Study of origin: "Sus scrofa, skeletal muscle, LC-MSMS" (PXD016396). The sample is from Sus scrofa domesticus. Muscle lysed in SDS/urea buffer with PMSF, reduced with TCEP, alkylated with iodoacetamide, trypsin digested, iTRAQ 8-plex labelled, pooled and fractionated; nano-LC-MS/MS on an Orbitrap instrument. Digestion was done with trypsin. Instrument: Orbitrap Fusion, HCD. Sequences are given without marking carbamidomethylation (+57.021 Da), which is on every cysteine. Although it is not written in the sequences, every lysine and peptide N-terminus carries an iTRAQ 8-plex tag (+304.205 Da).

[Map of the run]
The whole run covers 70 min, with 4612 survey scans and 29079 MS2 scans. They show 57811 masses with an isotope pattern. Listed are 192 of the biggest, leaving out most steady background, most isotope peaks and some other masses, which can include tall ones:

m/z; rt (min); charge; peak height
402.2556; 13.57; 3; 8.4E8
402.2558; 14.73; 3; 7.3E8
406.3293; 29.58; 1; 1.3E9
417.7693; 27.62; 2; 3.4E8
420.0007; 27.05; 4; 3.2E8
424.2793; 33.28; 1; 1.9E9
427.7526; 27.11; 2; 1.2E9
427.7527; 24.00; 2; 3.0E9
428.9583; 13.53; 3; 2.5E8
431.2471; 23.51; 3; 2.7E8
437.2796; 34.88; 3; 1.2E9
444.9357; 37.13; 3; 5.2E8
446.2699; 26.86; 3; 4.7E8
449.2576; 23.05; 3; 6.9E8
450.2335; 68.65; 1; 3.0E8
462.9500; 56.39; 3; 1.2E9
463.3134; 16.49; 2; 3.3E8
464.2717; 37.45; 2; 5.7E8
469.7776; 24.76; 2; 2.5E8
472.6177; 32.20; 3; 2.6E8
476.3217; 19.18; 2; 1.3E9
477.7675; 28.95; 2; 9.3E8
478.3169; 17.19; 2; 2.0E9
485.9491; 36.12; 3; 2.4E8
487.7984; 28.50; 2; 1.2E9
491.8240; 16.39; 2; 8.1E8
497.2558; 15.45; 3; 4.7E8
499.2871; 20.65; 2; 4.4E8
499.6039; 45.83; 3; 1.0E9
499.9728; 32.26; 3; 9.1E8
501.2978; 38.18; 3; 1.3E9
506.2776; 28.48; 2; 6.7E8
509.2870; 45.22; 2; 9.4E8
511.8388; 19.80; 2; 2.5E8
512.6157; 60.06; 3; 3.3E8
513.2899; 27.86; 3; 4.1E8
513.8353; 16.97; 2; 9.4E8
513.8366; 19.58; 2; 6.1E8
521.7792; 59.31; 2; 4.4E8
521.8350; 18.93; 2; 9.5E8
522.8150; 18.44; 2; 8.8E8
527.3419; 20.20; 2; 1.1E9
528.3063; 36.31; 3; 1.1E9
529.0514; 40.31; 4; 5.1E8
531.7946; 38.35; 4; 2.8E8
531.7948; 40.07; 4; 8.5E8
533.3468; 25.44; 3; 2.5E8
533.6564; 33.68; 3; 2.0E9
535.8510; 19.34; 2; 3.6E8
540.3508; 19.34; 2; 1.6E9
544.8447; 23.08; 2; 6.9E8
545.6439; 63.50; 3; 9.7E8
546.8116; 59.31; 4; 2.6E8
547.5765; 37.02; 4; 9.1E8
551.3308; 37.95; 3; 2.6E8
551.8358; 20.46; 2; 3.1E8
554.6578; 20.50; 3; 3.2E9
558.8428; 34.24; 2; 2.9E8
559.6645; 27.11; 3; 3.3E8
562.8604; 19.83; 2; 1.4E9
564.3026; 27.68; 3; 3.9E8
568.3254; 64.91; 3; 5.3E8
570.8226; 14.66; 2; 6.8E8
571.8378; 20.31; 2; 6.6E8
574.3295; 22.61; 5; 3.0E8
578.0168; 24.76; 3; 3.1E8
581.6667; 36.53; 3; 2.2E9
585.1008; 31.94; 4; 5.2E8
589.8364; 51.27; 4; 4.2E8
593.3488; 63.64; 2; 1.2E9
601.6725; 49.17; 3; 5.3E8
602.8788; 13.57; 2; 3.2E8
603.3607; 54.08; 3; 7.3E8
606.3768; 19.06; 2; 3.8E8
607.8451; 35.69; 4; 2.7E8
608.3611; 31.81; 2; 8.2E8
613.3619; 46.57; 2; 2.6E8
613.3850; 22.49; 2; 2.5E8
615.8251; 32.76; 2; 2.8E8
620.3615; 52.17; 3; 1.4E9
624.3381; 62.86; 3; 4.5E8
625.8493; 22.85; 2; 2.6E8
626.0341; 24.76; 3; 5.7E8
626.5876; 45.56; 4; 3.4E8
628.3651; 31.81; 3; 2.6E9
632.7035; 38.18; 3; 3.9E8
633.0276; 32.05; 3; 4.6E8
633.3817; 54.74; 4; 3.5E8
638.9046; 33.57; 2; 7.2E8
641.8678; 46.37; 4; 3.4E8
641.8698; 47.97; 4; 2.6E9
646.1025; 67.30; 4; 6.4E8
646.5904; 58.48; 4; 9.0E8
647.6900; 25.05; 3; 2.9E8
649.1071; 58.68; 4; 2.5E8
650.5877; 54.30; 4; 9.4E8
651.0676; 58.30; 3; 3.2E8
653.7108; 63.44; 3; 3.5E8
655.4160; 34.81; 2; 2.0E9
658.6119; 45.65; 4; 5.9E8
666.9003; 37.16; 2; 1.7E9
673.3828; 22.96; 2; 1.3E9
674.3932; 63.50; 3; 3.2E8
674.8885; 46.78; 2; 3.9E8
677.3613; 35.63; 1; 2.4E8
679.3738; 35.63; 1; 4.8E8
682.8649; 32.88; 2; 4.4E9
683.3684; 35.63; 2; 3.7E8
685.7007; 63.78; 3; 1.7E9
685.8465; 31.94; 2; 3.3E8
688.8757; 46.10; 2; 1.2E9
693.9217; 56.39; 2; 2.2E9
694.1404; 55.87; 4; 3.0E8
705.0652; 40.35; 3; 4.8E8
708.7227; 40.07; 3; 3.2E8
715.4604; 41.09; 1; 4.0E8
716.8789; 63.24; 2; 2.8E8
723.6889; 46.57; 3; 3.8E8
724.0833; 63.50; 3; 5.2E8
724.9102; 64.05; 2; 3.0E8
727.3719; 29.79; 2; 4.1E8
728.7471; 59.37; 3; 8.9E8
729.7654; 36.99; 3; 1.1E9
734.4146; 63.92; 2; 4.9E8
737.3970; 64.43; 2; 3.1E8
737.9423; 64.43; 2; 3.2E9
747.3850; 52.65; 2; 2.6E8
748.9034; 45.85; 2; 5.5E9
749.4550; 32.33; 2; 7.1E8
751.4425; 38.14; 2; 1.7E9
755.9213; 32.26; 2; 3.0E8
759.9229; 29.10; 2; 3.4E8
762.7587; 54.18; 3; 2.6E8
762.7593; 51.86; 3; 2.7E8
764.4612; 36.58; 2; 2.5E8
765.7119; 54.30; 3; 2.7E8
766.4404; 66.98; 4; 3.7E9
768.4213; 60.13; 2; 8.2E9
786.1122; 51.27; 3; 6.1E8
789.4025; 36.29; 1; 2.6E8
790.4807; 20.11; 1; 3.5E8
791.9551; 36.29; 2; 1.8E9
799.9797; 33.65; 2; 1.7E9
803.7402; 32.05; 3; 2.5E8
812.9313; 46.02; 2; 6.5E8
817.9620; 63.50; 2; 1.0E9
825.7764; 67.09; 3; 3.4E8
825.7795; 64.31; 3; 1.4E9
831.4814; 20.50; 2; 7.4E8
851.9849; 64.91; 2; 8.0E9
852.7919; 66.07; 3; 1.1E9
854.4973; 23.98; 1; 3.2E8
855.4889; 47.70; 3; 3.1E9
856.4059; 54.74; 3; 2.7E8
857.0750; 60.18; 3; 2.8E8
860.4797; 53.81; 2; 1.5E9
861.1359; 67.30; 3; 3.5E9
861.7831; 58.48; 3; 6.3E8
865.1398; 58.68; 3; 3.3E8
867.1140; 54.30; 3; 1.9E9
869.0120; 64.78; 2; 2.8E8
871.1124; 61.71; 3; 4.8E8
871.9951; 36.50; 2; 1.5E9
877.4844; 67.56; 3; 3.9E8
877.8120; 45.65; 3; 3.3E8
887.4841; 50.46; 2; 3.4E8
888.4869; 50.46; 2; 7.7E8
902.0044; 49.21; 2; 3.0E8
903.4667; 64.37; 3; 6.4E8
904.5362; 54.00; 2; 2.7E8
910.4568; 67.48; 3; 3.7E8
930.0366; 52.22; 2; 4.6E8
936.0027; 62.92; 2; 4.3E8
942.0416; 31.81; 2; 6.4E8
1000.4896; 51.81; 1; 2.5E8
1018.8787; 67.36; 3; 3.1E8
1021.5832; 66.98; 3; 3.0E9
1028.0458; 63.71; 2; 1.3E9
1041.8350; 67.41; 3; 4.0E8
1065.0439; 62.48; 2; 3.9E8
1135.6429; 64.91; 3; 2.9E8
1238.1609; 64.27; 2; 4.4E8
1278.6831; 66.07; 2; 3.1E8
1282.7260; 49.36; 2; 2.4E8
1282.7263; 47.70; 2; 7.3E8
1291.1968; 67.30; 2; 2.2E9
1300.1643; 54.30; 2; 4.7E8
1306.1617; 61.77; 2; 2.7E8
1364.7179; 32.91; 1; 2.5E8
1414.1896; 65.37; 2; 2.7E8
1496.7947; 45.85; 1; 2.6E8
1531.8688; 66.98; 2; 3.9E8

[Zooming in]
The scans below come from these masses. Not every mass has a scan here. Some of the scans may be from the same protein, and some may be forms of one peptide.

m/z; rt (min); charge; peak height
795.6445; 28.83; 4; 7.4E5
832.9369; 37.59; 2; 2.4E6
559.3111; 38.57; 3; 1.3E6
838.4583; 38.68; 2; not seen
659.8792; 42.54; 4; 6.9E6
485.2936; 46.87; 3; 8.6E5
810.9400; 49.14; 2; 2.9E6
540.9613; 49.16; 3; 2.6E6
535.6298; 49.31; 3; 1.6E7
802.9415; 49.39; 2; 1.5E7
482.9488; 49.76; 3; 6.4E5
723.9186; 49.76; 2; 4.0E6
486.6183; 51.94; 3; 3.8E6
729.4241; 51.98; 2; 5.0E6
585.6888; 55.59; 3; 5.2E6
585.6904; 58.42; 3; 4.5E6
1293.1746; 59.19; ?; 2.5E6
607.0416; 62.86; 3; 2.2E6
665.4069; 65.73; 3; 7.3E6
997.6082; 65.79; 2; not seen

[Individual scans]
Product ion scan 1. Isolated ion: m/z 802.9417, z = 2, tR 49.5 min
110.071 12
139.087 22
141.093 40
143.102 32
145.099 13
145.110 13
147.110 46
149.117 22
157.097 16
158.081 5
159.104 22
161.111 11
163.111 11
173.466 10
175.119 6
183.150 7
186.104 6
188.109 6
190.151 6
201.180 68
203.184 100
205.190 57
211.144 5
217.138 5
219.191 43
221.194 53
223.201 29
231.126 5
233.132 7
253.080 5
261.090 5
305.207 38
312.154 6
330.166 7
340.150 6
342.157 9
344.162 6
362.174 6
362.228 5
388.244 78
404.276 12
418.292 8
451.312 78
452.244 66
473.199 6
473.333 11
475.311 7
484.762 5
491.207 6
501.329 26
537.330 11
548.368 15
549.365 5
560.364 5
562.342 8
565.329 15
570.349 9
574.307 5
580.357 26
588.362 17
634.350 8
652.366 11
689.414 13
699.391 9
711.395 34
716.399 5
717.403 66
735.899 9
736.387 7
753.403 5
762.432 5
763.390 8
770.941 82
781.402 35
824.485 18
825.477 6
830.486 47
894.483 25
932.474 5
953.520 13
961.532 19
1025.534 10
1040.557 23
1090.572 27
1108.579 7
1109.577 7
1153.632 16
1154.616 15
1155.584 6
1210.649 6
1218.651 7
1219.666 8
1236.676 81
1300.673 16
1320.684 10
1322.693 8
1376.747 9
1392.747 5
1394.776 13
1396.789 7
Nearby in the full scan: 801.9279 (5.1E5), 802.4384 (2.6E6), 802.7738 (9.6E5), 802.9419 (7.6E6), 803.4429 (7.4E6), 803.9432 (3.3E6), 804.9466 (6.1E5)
Peak identities:
m/z 451.312: y1 +K
m/z 580.357: y2 +E
m/z 711.395: y3 +M
m/z 824.485: y4 +I
m/z 953.520: y5 +E
m/z 1040.557: y6 +S
m/z 1153.632: y7 +L
m/z 452.244: b1 +M(+15.99)
m/z 565.329: b2 +L
m/z 652.366: b3 +S
m/z 781.402: b4 +E
m/z 894.483: b5 +I
m/z 1025.534: b6 +M
m/z 562.342: y2-18
m/z 501.329: b2-64
m/z 588.362: b3-64
m/z 634.350: b3-18
m/z 717.403: b4-64
m/z 763.390: b4-18
m/z 830.486: b5-64
m/z 961.532: b6-64
m/z 1090.572: b7-64
m/z 537.330: a2
m/z 753.403: a4
m/z 770.941: precursor-64^2
m/z 312.154: int LSE-18
m/z 330.166: int LSE
Match: M(+15.99)LSEIMEK [confident, 99%]
From: Adenylate kinase isoenzyme 1 (AK1, P00571)

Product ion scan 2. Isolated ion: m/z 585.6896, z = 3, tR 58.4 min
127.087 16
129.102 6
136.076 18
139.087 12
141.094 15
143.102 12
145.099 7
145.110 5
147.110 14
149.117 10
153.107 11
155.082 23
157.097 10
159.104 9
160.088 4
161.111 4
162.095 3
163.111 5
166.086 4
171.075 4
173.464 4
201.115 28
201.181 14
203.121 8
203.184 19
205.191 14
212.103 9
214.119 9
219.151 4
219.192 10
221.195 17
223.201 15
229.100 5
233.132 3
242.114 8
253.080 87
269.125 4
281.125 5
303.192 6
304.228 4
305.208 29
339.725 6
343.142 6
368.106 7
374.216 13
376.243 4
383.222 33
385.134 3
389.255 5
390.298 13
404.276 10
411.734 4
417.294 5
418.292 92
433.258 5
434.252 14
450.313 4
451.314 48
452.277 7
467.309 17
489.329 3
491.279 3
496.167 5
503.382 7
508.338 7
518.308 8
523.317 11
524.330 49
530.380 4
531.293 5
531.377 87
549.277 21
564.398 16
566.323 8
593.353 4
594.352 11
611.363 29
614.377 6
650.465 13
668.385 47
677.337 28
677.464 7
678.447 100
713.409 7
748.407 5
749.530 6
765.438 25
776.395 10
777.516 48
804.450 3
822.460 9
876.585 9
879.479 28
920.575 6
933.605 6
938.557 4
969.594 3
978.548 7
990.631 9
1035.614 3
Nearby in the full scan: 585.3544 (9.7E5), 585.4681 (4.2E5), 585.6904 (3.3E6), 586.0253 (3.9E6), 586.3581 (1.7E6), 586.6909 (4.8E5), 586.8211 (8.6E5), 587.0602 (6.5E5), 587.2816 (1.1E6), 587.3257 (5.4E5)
Peak identities: -
Match: unassigned

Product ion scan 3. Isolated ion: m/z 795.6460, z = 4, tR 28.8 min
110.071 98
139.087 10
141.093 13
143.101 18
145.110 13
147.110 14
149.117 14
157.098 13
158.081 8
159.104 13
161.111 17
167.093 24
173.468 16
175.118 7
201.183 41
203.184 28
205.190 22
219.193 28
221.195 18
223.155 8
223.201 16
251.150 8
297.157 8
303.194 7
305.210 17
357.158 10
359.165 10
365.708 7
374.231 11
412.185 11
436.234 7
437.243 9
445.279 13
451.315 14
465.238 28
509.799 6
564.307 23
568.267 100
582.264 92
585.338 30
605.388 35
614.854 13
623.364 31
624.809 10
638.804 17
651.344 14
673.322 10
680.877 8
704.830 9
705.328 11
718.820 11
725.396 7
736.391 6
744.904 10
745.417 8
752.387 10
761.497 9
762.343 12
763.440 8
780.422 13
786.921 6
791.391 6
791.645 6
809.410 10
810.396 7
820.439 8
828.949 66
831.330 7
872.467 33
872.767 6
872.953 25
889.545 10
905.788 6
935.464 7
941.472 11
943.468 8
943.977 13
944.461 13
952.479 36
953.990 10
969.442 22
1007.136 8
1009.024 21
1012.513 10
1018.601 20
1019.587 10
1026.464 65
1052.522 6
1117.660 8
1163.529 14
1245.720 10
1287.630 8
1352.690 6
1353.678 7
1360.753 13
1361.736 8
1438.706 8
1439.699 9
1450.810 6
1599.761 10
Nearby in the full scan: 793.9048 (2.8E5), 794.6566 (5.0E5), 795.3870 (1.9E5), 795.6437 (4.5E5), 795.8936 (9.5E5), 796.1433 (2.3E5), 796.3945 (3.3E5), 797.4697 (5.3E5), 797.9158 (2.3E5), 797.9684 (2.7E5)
Peak identities:
m/z 451.315: y1 +K
m/z 605.388: y3 +PG
m/z 303.194: y3^2
m/z 761.497: y4 +R
m/z 889.545: y5 +Q
m/z 445.279: y5^2
m/z 1018.601: y6 +E
m/z 509.799: y6^2
m/z 1117.660: y7 +V
m/z 1245.720: y8 +Q
m/z 623.364: y8^2
m/z 1360.753: y9 +D
m/z 680.877: y9^2
m/z 744.904: y10^2 +Q
m/z 780.422: y11^2 +A
m/z 828.949: y12^2 +P
m/z 872.467: y13^2 +S
m/z 952.479: y14^2 +C
m/z 1009.024: y15^2 +I
m/z 872.767: y21^3
m/z 905.788: y22^3 +V
m/z 465.238: b1 +C
m/z 564.307: b2 +V
m/z 651.344: b3 +S
m/z 752.387: b4 +T
m/z 809.410: b5 +G
m/z 969.442: b6 +C
m/z 1026.464: b7 +G
m/z 1163.529: b8 +H
m/z 582.264: b8^2
m/z 638.804: b9^2 +I
m/z 718.820: b10^2 +C
m/z 762.343: b11^2 +S
m/z 614.854: y8-17^2
m/z 736.391: y10-17^2
m/z 820.439: y12-17^2
m/z 943.468: y14-18^2
m/z 943.977: y14-17^2
m/z 437.243: a1
m/z 791.391: precursor-17^4
m/z 223.155: int HI-28
m/z 251.150: int HI
m/z 297.157: int PAQ
m/z 412.185: int PAQD
m/z 110.071: Imm-H
m/z 305.210: whole tag
m/z 791.645: precursor-17^4 M+1
Match: CVSTGCGHICSPAQDQVEQRPGK [confident, 99%]
From: Keratin-associated protein 10-4-like isoform X6 (A0A481B7D1) (or a close relative)

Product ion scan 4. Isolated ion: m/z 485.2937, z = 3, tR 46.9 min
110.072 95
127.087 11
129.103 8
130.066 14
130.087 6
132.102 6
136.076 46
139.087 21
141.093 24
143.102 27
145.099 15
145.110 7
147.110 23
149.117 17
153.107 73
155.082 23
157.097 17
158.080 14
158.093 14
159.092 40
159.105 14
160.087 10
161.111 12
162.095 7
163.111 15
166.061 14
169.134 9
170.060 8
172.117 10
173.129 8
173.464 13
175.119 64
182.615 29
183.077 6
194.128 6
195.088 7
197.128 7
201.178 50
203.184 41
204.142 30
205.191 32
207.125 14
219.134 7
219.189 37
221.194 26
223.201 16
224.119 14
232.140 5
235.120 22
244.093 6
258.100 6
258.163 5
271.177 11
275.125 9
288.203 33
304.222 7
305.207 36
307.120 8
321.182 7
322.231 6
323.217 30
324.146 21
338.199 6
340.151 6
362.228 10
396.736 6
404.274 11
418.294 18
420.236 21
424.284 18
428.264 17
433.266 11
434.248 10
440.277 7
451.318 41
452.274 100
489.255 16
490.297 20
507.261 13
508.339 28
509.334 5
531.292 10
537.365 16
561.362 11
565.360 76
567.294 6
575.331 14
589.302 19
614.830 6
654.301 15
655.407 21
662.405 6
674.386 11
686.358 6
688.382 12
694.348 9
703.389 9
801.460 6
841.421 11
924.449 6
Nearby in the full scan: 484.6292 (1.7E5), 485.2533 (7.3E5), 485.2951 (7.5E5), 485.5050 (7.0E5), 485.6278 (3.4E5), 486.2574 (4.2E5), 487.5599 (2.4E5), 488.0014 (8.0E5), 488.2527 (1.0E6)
Peak identities: -
Match: not identified

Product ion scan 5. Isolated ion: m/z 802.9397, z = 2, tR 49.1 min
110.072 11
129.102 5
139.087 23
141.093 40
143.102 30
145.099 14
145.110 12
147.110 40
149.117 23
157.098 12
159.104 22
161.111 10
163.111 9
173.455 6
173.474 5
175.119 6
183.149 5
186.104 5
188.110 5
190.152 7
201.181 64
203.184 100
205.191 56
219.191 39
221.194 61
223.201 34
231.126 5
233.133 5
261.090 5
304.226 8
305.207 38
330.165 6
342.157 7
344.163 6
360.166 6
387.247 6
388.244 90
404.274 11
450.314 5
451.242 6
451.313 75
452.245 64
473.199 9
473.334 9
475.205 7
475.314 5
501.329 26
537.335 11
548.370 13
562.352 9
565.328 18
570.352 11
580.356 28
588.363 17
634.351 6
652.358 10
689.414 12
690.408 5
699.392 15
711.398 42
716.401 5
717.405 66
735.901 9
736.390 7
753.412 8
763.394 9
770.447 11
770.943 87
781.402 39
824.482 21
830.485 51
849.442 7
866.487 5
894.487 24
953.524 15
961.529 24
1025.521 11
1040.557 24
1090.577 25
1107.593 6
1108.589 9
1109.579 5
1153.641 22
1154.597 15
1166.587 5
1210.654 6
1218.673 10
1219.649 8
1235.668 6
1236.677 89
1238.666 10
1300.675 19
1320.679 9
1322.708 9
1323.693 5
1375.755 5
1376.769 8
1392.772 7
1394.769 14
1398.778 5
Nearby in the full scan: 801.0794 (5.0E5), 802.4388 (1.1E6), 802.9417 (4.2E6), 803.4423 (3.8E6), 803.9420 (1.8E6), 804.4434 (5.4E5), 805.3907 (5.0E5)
Same precursor as scan 1 and at about the same time. The peaks in common include that scan's b6, y1, y2, y3, y4, y5, y6 and y7.
Peak identities:
m/z 451.313: y1 +K
m/z 580.356: y2 +E
m/z 711.398: y3 +M
m/z 824.482: y4 +I
m/z 953.524: y5 +E
m/z 1040.557: y6 +S
m/z 1153.641: y7 +L
m/z 452.245: b1 +M(+15.99)
m/z 565.328: b2 +L
m/z 652.358: b3 +S
m/z 781.402: b4 +E
m/z 894.487: b5 +I
m/z 1025.521: b6 +M
m/z 562.352: y2-18
m/z 501.329: b2-64
m/z 588.363: b3-64
m/z 634.351: b3-18
m/z 717.405: b4-64
m/z 763.394: b4-18
m/z 830.485: b5-64
m/z 961.529: b6-64
m/z 1090.577: b7-64
m/z 537.335: a2
m/z 753.412: a4
m/z 866.487: a5
m/z 770.943: precursor-64^2
m/z 330.165: int LSE
Match: M(+15.99)LSEIMEK [confident, 99%]
From: Adenylate kinase isoenzyme 1 (AK1, P00571)

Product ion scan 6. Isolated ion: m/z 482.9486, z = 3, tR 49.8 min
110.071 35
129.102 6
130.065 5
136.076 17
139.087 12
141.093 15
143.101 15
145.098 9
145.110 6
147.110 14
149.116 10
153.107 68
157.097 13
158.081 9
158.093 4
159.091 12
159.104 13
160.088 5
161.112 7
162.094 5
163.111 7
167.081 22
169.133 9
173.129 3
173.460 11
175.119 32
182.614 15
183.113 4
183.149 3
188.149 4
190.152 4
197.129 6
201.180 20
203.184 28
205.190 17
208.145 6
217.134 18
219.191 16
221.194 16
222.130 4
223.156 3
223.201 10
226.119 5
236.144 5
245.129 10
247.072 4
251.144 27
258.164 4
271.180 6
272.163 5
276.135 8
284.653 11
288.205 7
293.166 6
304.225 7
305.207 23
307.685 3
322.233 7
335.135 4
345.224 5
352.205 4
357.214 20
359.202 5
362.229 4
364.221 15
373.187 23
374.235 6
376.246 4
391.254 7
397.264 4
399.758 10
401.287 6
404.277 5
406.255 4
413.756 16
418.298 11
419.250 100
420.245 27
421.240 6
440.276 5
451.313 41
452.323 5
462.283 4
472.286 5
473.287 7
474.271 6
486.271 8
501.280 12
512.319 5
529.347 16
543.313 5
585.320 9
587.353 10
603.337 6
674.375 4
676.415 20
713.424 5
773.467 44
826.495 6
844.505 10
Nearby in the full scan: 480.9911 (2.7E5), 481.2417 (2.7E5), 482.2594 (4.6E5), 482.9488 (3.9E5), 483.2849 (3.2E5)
Peak identities:
m/z 175.119: y1 +R
m/z 288.205: y2 +I
m/z 401.287: y3 +I
m/z 529.347: y4 +Q
m/z 676.415: y5 +F
m/z 773.467: y6 +P
m/z 844.505: y7 +A
m/z 603.337: b3 +NPS
m/z 674.375: b4 +A
m/z 158.093: y1-17
m/z 271.180: y2-17
m/z 512.319: y4-17
m/z 373.187: int PFQ
m/z 486.271: int PFQI
Match: NPSAPFQIIR [confident, 99%]
From: N-acetyltaurine hydrolase (PTER, A0A8D0TR45)

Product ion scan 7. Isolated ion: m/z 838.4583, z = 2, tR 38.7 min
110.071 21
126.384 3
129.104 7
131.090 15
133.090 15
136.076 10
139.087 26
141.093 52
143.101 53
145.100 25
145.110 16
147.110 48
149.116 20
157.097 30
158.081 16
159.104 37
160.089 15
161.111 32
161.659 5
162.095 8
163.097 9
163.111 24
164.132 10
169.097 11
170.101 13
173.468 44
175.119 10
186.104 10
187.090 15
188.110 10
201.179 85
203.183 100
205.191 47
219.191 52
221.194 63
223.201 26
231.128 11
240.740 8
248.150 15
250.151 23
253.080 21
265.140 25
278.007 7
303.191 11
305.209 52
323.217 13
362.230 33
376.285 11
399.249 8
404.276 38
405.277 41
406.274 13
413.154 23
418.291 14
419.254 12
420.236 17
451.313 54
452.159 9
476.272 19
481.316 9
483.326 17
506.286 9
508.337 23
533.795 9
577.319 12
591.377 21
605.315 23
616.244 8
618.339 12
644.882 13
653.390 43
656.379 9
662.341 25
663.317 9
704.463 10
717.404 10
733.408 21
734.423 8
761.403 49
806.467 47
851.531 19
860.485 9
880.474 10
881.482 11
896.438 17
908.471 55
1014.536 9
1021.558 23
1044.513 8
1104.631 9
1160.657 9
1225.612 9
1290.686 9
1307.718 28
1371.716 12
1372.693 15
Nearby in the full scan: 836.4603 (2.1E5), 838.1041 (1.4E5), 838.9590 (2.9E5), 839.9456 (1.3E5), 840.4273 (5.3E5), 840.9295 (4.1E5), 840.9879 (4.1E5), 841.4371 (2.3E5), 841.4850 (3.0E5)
Peak identities:
m/z 451.313: y1 +K
m/z 508.337: y2 +G
m/z 362.230: b1 +G
m/z 476.272: b2 +N
m/z 605.315: b3 +E
m/z 662.341: b4 +G
m/z 761.403: b5 +V
m/z 908.471: b6 +F
m/z 1021.558: b7 +I
m/z 1225.612: b9 +M(+15.99)G
m/z 577.319: a3
m/z 733.408: a5
m/z 880.474: a6
m/z 806.467: precursor-64^2
m/z 305.209: whole tag
m/z 881.482: a6 M+1
Match: GNEGVFIM(+15.99)GK [confident, 99%]
From: Beta-sarcoglycan (A0A4X1UEQ5)

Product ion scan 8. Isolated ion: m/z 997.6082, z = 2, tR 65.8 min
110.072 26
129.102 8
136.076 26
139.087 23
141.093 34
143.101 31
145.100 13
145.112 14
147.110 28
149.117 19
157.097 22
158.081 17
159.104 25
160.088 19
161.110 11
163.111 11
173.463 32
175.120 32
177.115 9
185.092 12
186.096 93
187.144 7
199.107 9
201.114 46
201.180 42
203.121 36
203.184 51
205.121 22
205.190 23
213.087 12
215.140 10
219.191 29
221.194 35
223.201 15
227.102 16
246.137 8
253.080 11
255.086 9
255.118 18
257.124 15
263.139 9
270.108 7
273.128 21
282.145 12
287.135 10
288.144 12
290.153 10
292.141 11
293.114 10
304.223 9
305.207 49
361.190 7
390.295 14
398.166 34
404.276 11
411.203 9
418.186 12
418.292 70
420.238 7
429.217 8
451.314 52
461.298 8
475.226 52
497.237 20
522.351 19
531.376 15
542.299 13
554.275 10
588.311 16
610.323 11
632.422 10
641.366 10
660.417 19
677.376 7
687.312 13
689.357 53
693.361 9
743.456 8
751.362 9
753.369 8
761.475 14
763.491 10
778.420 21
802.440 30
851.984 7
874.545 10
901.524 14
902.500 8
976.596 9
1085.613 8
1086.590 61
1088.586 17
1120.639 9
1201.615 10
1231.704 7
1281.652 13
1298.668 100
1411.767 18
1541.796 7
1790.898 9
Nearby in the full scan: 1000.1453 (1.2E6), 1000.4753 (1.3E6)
Peak identities:
m/z 451.314: y1 +K
m/z 522.351: y2 +A
m/z 763.491: y4 +LQ
m/z 1120.639: y7 +TQQ
m/z 418.292: b1 +I
m/z 531.376: b2 +I
m/z 660.417: b3 +E
m/z 874.545: b5 +TL
m/z 1231.704: b8 +TQQ
m/z 743.456: b4-18
m/z 390.295: a1
m/z 632.422: a3
m/z 305.207: whole tag
Match: IIETLTQQLQAK [fairly confident, 90%]
From: Prefoldin subunit 2 (PFDN2, A0A8D1XU91)

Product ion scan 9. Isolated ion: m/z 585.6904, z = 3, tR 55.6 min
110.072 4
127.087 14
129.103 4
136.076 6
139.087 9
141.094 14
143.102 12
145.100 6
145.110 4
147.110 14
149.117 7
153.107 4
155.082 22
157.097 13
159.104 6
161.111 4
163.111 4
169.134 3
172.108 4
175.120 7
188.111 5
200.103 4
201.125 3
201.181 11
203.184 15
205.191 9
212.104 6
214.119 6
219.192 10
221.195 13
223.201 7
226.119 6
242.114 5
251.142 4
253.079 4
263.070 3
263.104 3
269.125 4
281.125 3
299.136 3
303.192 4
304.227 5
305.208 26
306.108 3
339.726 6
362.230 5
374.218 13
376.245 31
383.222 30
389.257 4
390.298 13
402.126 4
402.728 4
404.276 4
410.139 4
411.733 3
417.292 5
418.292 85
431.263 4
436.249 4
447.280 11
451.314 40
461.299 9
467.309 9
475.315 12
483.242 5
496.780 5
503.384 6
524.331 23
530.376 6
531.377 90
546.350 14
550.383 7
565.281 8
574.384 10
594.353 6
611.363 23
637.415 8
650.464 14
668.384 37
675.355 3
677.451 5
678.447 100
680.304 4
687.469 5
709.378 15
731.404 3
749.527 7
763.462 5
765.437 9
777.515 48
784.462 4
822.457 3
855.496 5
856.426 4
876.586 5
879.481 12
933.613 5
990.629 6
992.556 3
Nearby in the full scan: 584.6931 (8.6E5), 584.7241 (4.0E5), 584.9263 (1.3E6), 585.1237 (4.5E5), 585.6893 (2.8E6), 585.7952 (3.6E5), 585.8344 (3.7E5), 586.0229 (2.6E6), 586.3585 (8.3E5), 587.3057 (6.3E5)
Peak identities: -
Match: no confident match

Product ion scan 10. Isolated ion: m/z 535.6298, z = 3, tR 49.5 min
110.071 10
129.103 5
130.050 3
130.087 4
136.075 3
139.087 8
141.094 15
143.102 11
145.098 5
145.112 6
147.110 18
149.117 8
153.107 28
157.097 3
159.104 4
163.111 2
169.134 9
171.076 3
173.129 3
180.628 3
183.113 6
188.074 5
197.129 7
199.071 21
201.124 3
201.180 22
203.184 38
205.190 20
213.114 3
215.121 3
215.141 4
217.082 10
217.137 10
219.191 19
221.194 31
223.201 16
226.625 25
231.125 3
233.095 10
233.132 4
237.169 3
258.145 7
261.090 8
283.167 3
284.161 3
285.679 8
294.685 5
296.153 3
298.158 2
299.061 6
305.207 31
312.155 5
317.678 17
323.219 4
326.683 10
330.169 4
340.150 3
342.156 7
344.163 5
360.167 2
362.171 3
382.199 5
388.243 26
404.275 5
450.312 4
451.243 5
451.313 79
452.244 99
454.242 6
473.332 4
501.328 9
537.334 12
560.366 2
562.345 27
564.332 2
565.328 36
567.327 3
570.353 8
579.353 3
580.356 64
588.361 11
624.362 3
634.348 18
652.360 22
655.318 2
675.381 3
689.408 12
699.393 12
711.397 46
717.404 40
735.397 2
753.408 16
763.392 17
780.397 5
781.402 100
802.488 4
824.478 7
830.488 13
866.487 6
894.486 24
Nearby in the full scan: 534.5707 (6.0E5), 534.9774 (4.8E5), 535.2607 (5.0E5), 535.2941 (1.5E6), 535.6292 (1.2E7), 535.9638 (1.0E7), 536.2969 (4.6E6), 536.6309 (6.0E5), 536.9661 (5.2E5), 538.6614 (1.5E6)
The same neutral mass as scan 1, in a different charge state and at about the same time. Recurring here: that scan's b2, b3, b4, b5, y1, y2, y3 and y4.
Peak identities:
m/z 451.313: y1 +K
m/z 580.356: y2 +E
m/z 711.397: y3 +M
m/z 824.478: y4 +I
m/z 452.244: b1 +M(+15.99)
m/z 565.328: b2 +L
m/z 652.360: b3 +S
m/z 781.402: b4 +E
m/z 894.486: b5 +I
m/z 562.345: y2-18
m/z 501.328: b2-64
m/z 588.361: b3-64
m/z 634.348: b3-18
m/z 717.404: b4-64
m/z 763.392: b4-18
m/z 830.488: b5-64
m/z 537.334: a2
m/z 624.362: a3
m/z 753.408: a4
m/z 866.487: a5
m/z 173.129: int LS-28
m/z 183.113: int LS-18
m/z 199.071: int SE-18
m/z 201.124: int LS
m/z 217.082: int SE
m/z 233.095: int ME-28
m/z 261.090: int ME
Match: M(+15.99)LSEIMEK [confident, 99%]
From: Adenylate kinase isoenzyme 1 (AK1, P00571)

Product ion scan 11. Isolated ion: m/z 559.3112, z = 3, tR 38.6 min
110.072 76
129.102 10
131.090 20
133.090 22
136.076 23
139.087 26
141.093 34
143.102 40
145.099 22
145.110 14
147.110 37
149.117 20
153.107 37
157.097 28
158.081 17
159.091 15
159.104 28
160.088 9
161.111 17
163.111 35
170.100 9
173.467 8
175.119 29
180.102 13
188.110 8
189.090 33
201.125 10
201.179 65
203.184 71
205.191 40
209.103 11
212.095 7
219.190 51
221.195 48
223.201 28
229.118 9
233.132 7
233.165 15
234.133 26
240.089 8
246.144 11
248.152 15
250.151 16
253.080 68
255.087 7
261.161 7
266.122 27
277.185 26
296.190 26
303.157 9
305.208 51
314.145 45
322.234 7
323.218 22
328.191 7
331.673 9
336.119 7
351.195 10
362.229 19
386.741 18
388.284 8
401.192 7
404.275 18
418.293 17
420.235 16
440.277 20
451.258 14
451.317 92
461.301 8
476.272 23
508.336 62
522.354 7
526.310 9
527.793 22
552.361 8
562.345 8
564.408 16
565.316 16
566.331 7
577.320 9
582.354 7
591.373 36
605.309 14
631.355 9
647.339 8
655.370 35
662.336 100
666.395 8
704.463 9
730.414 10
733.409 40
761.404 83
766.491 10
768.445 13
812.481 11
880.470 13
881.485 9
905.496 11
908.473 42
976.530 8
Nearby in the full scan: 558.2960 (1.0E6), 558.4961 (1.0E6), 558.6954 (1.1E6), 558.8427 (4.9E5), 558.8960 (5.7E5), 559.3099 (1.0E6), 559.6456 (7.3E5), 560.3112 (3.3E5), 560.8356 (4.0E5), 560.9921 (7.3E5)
Same neutral mass as scan 7, in a different charge state and at about the same time. Recurring here: scan 7's b1, b2, b3, b4, b5, b6, y1 and y2.
Peak identities:
m/z 451.317: y1 +K
m/z 508.336: y2 +G
m/z 655.370: y3 +M(+15.99)
m/z 328.191: y3^2
m/z 768.445: y4 +I
m/z 362.229: b1 +G
m/z 476.272: b2 +N
m/z 605.309: b3 +E
m/z 662.336: b4 +G
m/z 761.404: b5 +V
m/z 908.473: b6 +F
m/z 591.373: y3-64
m/z 296.190: y3-64^2
m/z 527.793: y7-17^2
m/z 577.320: a3
m/z 733.409: a5
m/z 305.208: whole tag
Match: GNEGVFIM(+15.99)GK [confident, 99%]
From: Beta-sarcoglycan (A0A4X1UEQ5)

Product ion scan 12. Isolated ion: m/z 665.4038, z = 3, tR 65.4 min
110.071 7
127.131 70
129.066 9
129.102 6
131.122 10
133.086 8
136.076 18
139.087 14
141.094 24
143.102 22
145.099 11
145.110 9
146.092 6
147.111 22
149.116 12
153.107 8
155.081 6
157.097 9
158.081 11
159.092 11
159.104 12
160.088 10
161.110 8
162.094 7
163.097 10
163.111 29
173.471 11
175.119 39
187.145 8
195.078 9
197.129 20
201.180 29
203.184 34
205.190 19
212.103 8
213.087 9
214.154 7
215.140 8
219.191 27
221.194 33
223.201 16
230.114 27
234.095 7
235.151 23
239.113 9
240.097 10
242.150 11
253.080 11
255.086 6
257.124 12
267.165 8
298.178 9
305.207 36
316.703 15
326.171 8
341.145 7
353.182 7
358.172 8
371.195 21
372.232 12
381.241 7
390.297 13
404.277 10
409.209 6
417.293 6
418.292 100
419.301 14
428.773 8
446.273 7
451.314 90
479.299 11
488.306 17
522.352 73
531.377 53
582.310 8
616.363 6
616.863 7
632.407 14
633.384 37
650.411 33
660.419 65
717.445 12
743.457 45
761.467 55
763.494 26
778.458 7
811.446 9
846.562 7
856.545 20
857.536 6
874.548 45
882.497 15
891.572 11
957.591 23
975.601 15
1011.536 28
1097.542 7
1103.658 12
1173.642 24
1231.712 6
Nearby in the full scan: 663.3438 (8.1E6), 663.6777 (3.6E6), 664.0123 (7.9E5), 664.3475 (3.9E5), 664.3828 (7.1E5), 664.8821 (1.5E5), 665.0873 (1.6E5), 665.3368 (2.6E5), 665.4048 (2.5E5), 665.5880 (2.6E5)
The same neutral mass as scan 8, in a different charge state and at about the same time. Shared peaks include scan 8's b1, b2, b3, b5, b8, y1, y2 and y4.
Peak identities:
m/z 451.314: y1 +K
m/z 522.352: y2 +A
m/z 650.411: y3 +Q
m/z 763.494: y4 +L
m/z 418.292: b1 +I
m/z 531.377: b2 +I
m/z 660.419: b3 +E
m/z 761.467: b4 +T
m/z 874.548: b5 +L
m/z 975.601: b6 +T
m/z 1103.658: b7 +Q
m/z 1231.712: b8 +Q
m/z 633.384: y3-17
m/z 743.457: b4-18
m/z 856.545: b5-18
m/z 957.591: b6-18
m/z 390.297: a1
m/z 358.172: int TQQ
Match: IIETLTQQLQAK [confident, 99%]
From: Prefoldin subunit 2 (PFDN2, A0A8D1XU91)

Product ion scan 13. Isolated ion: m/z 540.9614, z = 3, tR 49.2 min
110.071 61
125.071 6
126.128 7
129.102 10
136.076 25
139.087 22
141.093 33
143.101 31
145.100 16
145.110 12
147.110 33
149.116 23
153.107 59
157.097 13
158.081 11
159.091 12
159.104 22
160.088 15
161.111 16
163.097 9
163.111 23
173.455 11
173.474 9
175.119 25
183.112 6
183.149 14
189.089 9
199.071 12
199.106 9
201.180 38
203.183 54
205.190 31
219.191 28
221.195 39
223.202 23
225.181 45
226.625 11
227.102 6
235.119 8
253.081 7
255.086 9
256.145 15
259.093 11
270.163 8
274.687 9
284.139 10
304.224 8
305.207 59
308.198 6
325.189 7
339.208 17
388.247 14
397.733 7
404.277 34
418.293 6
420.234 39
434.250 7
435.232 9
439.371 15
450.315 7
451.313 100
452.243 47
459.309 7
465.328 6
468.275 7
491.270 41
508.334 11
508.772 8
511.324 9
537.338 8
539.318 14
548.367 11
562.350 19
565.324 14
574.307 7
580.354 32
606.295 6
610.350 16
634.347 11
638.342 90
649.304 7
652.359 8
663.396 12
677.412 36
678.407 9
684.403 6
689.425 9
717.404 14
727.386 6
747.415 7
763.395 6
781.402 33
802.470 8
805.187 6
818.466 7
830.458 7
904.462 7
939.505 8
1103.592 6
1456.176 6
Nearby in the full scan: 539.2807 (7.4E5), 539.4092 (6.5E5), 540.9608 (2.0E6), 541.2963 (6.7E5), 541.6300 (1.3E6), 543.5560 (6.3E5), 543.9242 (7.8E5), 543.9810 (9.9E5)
Compared with scan 1, this peptide measures about 15.99 Da heavier. Recurring here: scan 1's b1, b2, b3, b4, y1 and y2. Moved by the same mass: scan 1's y3 to 727.386.
Peak identities:
m/z 451.313: y1 +K
m/z 580.354: y2 +E
m/z 727.386: y3 +M(+15.99)
m/z 452.243: b1 +M(+15.99)
m/z 565.324: b2 +L
m/z 652.359: b3 +S
m/z 781.402: b4 +E
m/z 562.350: y2-18
m/z 634.347: b3-18
m/z 717.404: b4-64
m/z 763.395: b4-18
m/z 537.338: a2
m/z 305.207: whole tag
Match: M(+15.99)LSEIM(+15.99)EK [confident, 99%]
From: Adenylate kinase isoenzyme 1 (AK1, P00571)

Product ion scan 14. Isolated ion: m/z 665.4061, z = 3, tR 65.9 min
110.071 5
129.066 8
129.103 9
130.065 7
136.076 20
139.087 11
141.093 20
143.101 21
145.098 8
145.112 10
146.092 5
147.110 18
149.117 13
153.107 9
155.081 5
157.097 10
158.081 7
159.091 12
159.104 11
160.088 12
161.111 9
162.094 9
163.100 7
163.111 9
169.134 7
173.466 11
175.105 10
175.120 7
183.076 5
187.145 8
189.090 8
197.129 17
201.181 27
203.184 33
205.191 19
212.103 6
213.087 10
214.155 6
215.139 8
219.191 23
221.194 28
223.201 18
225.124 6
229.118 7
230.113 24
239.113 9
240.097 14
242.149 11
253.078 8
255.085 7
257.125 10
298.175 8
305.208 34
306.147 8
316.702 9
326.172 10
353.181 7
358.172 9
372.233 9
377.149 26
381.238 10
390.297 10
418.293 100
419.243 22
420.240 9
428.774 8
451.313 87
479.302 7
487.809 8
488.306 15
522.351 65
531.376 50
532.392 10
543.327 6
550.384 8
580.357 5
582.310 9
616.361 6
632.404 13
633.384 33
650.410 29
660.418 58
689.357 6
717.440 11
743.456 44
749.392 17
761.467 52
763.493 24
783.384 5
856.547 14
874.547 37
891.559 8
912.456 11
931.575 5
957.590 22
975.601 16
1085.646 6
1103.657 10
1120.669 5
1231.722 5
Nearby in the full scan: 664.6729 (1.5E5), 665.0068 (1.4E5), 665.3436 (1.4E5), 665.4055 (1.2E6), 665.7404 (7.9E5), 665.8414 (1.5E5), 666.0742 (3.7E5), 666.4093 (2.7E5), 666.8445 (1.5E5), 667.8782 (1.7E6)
The same neutral mass as scan 8, in a different charge state and at about the same time. Recurring here: that scan's b1, b2, b3, b5, b8, y1, y2 and y4.
Peak identities:
m/z 451.313: y1 +K
m/z 522.351: y2 +A
m/z 650.410: y3 +Q
m/z 763.493: y4 +L
m/z 891.559: y5 +Q
m/z 1120.669: y7 +TQ
m/z 418.293: b1 +I
m/z 531.376: b2 +I
m/z 660.418: b3 +E
m/z 761.467: b4 +T
m/z 874.547: b5 +L
m/z 975.601: b6 +T
m/z 1103.657: b7 +Q
m/z 1231.722: b8 +Q
m/z 633.384: y3-17
m/z 743.456: b4-18
m/z 856.547: b5-18
m/z 957.590: b6-18
m/z 1085.646: b7-18
m/z 390.297: a1
m/z 187.145: int TL-28
m/z 197.129: int TL-18
m/z 212.103: int TQ-18
m/z 214.155: int QL-28
m/z 215.139: int TL
m/z 230.113: int TQ
m/z 242.149: int QL
m/z 257.125: int QQ
m/z 358.172: int TQQ
Match: IIETLTQQLQAK [confident, 99%]
From: Prefoldin subunit 2 (PFDN2, A0A8D1XU91)

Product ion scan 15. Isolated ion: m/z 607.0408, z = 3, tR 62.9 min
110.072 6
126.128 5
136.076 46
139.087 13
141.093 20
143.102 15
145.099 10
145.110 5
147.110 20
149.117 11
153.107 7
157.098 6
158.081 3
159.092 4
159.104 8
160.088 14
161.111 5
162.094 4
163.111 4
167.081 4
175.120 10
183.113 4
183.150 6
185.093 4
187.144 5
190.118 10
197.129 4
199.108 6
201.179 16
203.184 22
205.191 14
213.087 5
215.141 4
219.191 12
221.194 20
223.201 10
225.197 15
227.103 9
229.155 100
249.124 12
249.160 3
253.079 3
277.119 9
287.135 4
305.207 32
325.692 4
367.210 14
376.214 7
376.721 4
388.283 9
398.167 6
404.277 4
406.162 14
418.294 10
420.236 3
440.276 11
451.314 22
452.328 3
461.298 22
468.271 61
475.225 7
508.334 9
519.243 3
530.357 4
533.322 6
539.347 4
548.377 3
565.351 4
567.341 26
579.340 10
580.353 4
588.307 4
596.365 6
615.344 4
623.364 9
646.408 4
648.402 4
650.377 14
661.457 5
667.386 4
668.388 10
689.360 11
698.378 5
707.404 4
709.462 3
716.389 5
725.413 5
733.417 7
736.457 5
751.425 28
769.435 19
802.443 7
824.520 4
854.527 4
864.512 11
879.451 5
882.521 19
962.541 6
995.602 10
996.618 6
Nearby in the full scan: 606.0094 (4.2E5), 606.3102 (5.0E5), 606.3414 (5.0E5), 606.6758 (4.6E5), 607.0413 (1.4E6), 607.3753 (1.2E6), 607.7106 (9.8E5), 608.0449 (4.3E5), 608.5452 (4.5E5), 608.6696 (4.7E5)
Peak identities:
m/z 229.155: y2 +PI
m/z 661.457: y3 +K
m/z 824.520: y4 +Y
m/z 468.271: b1 +Y
m/z 567.341: b2 +V
m/z 668.388: b3 +T
m/z 769.435: b4 +T
m/z 882.521: b5 +L
m/z 995.602: b6 +L
m/z 650.377: b3-18
m/z 751.425: b4-18
m/z 864.512: b5-18
m/z 440.276: a1
m/z 539.347: a2
m/z 854.527: a5
m/z 136.076: Imm-Y
Match: YVTTLLYKPI [confident, 99%]
From: 5'-AMP-activated protein kinase subunit beta-1 (PRKAB2, F1SDB6)

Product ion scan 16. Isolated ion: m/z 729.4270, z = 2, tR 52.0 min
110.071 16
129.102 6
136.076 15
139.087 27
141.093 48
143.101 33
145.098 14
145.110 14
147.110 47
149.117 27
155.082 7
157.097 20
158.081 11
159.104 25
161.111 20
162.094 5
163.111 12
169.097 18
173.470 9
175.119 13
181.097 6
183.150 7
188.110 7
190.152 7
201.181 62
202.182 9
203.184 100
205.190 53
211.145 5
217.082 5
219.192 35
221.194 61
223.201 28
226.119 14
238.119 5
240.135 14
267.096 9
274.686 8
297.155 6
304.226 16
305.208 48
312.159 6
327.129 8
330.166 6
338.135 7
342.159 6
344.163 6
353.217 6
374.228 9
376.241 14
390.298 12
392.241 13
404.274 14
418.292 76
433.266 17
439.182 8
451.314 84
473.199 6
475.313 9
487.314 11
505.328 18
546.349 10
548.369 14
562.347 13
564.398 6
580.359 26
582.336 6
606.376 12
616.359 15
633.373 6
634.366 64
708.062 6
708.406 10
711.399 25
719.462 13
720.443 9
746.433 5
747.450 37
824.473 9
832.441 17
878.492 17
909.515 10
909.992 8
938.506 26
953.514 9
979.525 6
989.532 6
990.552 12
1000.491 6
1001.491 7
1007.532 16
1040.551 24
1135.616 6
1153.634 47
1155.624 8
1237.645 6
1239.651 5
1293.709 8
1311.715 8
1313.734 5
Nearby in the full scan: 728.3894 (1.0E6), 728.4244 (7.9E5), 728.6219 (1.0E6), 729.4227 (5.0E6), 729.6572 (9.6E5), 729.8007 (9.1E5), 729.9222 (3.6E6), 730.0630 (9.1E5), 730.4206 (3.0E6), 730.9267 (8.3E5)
Relative to scan 5, the neutral mass is about 147.03 Da lighter. Recurring here: scan 5's y1, y2, y3, y4, y5 and y6. Moved by the same mass: scan 5's b2 to 418.292 (b1 here), b3 to 505.328 (b2 here), b4 to 634.366 (b3 here), b5 to 747.450 (b4 here), b6 to 878.492 (b5 here).
Peak identities:
m/z 451.314: y1 +K
m/z 580.359: y2 +E
m/z 711.399: y3 +M
m/z 824.473: y4 +I
m/z 953.514: y5 +E
m/z 1040.551: y6 +S
m/z 418.292: b1 +L
m/z 505.328: b2 +S
m/z 634.366: b3 +E
m/z 747.450: b4 +I
m/z 878.492: b5 +M
m/z 1007.532: b6 +E
m/z 562.347: y2-18
m/z 487.314: b2-18
m/z 616.359: b3-18
m/z 989.532: b6-18
m/z 390.298: a1
m/z 606.376: a3
m/z 330.166: int SEI
m/z 305.208: whole tag
Match: LSEIMEK [confident, 99%]
From: Adenylate kinase isoenzyme 1 (AK1, P00571)

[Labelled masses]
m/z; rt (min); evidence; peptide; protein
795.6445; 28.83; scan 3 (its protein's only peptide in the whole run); CVSTGCGHICSPAQDQVEQRPGK; Keratin-associated protein 10-4-like isoform X6 (A0A481B7D1) (or a close relative) (rests on one peptide)
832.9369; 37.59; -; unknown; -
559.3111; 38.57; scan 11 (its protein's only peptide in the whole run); GNEGVFIM(+15.99)GK; Beta-sarcoglycan (A0A4X1UEQ5) (rests on one peptide)
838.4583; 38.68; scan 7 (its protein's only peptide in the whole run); GNEGVFIM(+15.99)GK; Beta-sarcoglycan (A0A4X1UEQ5) (rests on one peptide)
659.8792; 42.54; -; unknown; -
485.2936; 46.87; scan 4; unknown; -
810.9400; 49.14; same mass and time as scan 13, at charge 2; M(+15.99)LSEIM(+15.99)EK; AK1
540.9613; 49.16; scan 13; M(+15.99)LSEIM(+15.99)EK; AK1
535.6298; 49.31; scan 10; M(+15.99)LSEIMEK; AK1
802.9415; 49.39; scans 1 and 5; M(+15.99)LSEIMEK; AK1
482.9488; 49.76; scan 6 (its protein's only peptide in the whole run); NPSAPFQIIR; PTER (rests on one peptide)
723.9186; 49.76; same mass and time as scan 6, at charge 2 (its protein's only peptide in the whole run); NPSAPFQIIR; PTER (rests on one peptide)
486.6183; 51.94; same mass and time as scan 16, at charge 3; LSEIMEK; AK1
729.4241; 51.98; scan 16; LSEIMEK; AK1
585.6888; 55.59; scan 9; unknown; -
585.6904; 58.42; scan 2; unknown; -
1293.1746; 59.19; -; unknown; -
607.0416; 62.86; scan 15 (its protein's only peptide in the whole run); YVTTLLYKPI; PRKAB2 (rests on one peptide)
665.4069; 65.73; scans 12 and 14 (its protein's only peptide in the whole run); IIETLTQQLQAK; PFDN2 (rests on one peptide)
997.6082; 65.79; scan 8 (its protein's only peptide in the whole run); IIETLTQQLQAK; PFDN2 (rests on one peptide)

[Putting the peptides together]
- Scans 1, 5, 10, 13 and 16: 2 peptides of Adenylate kinase isoenzyme 1 (AK1, P00571). These scans cover residues 56-63 of its 194 residues.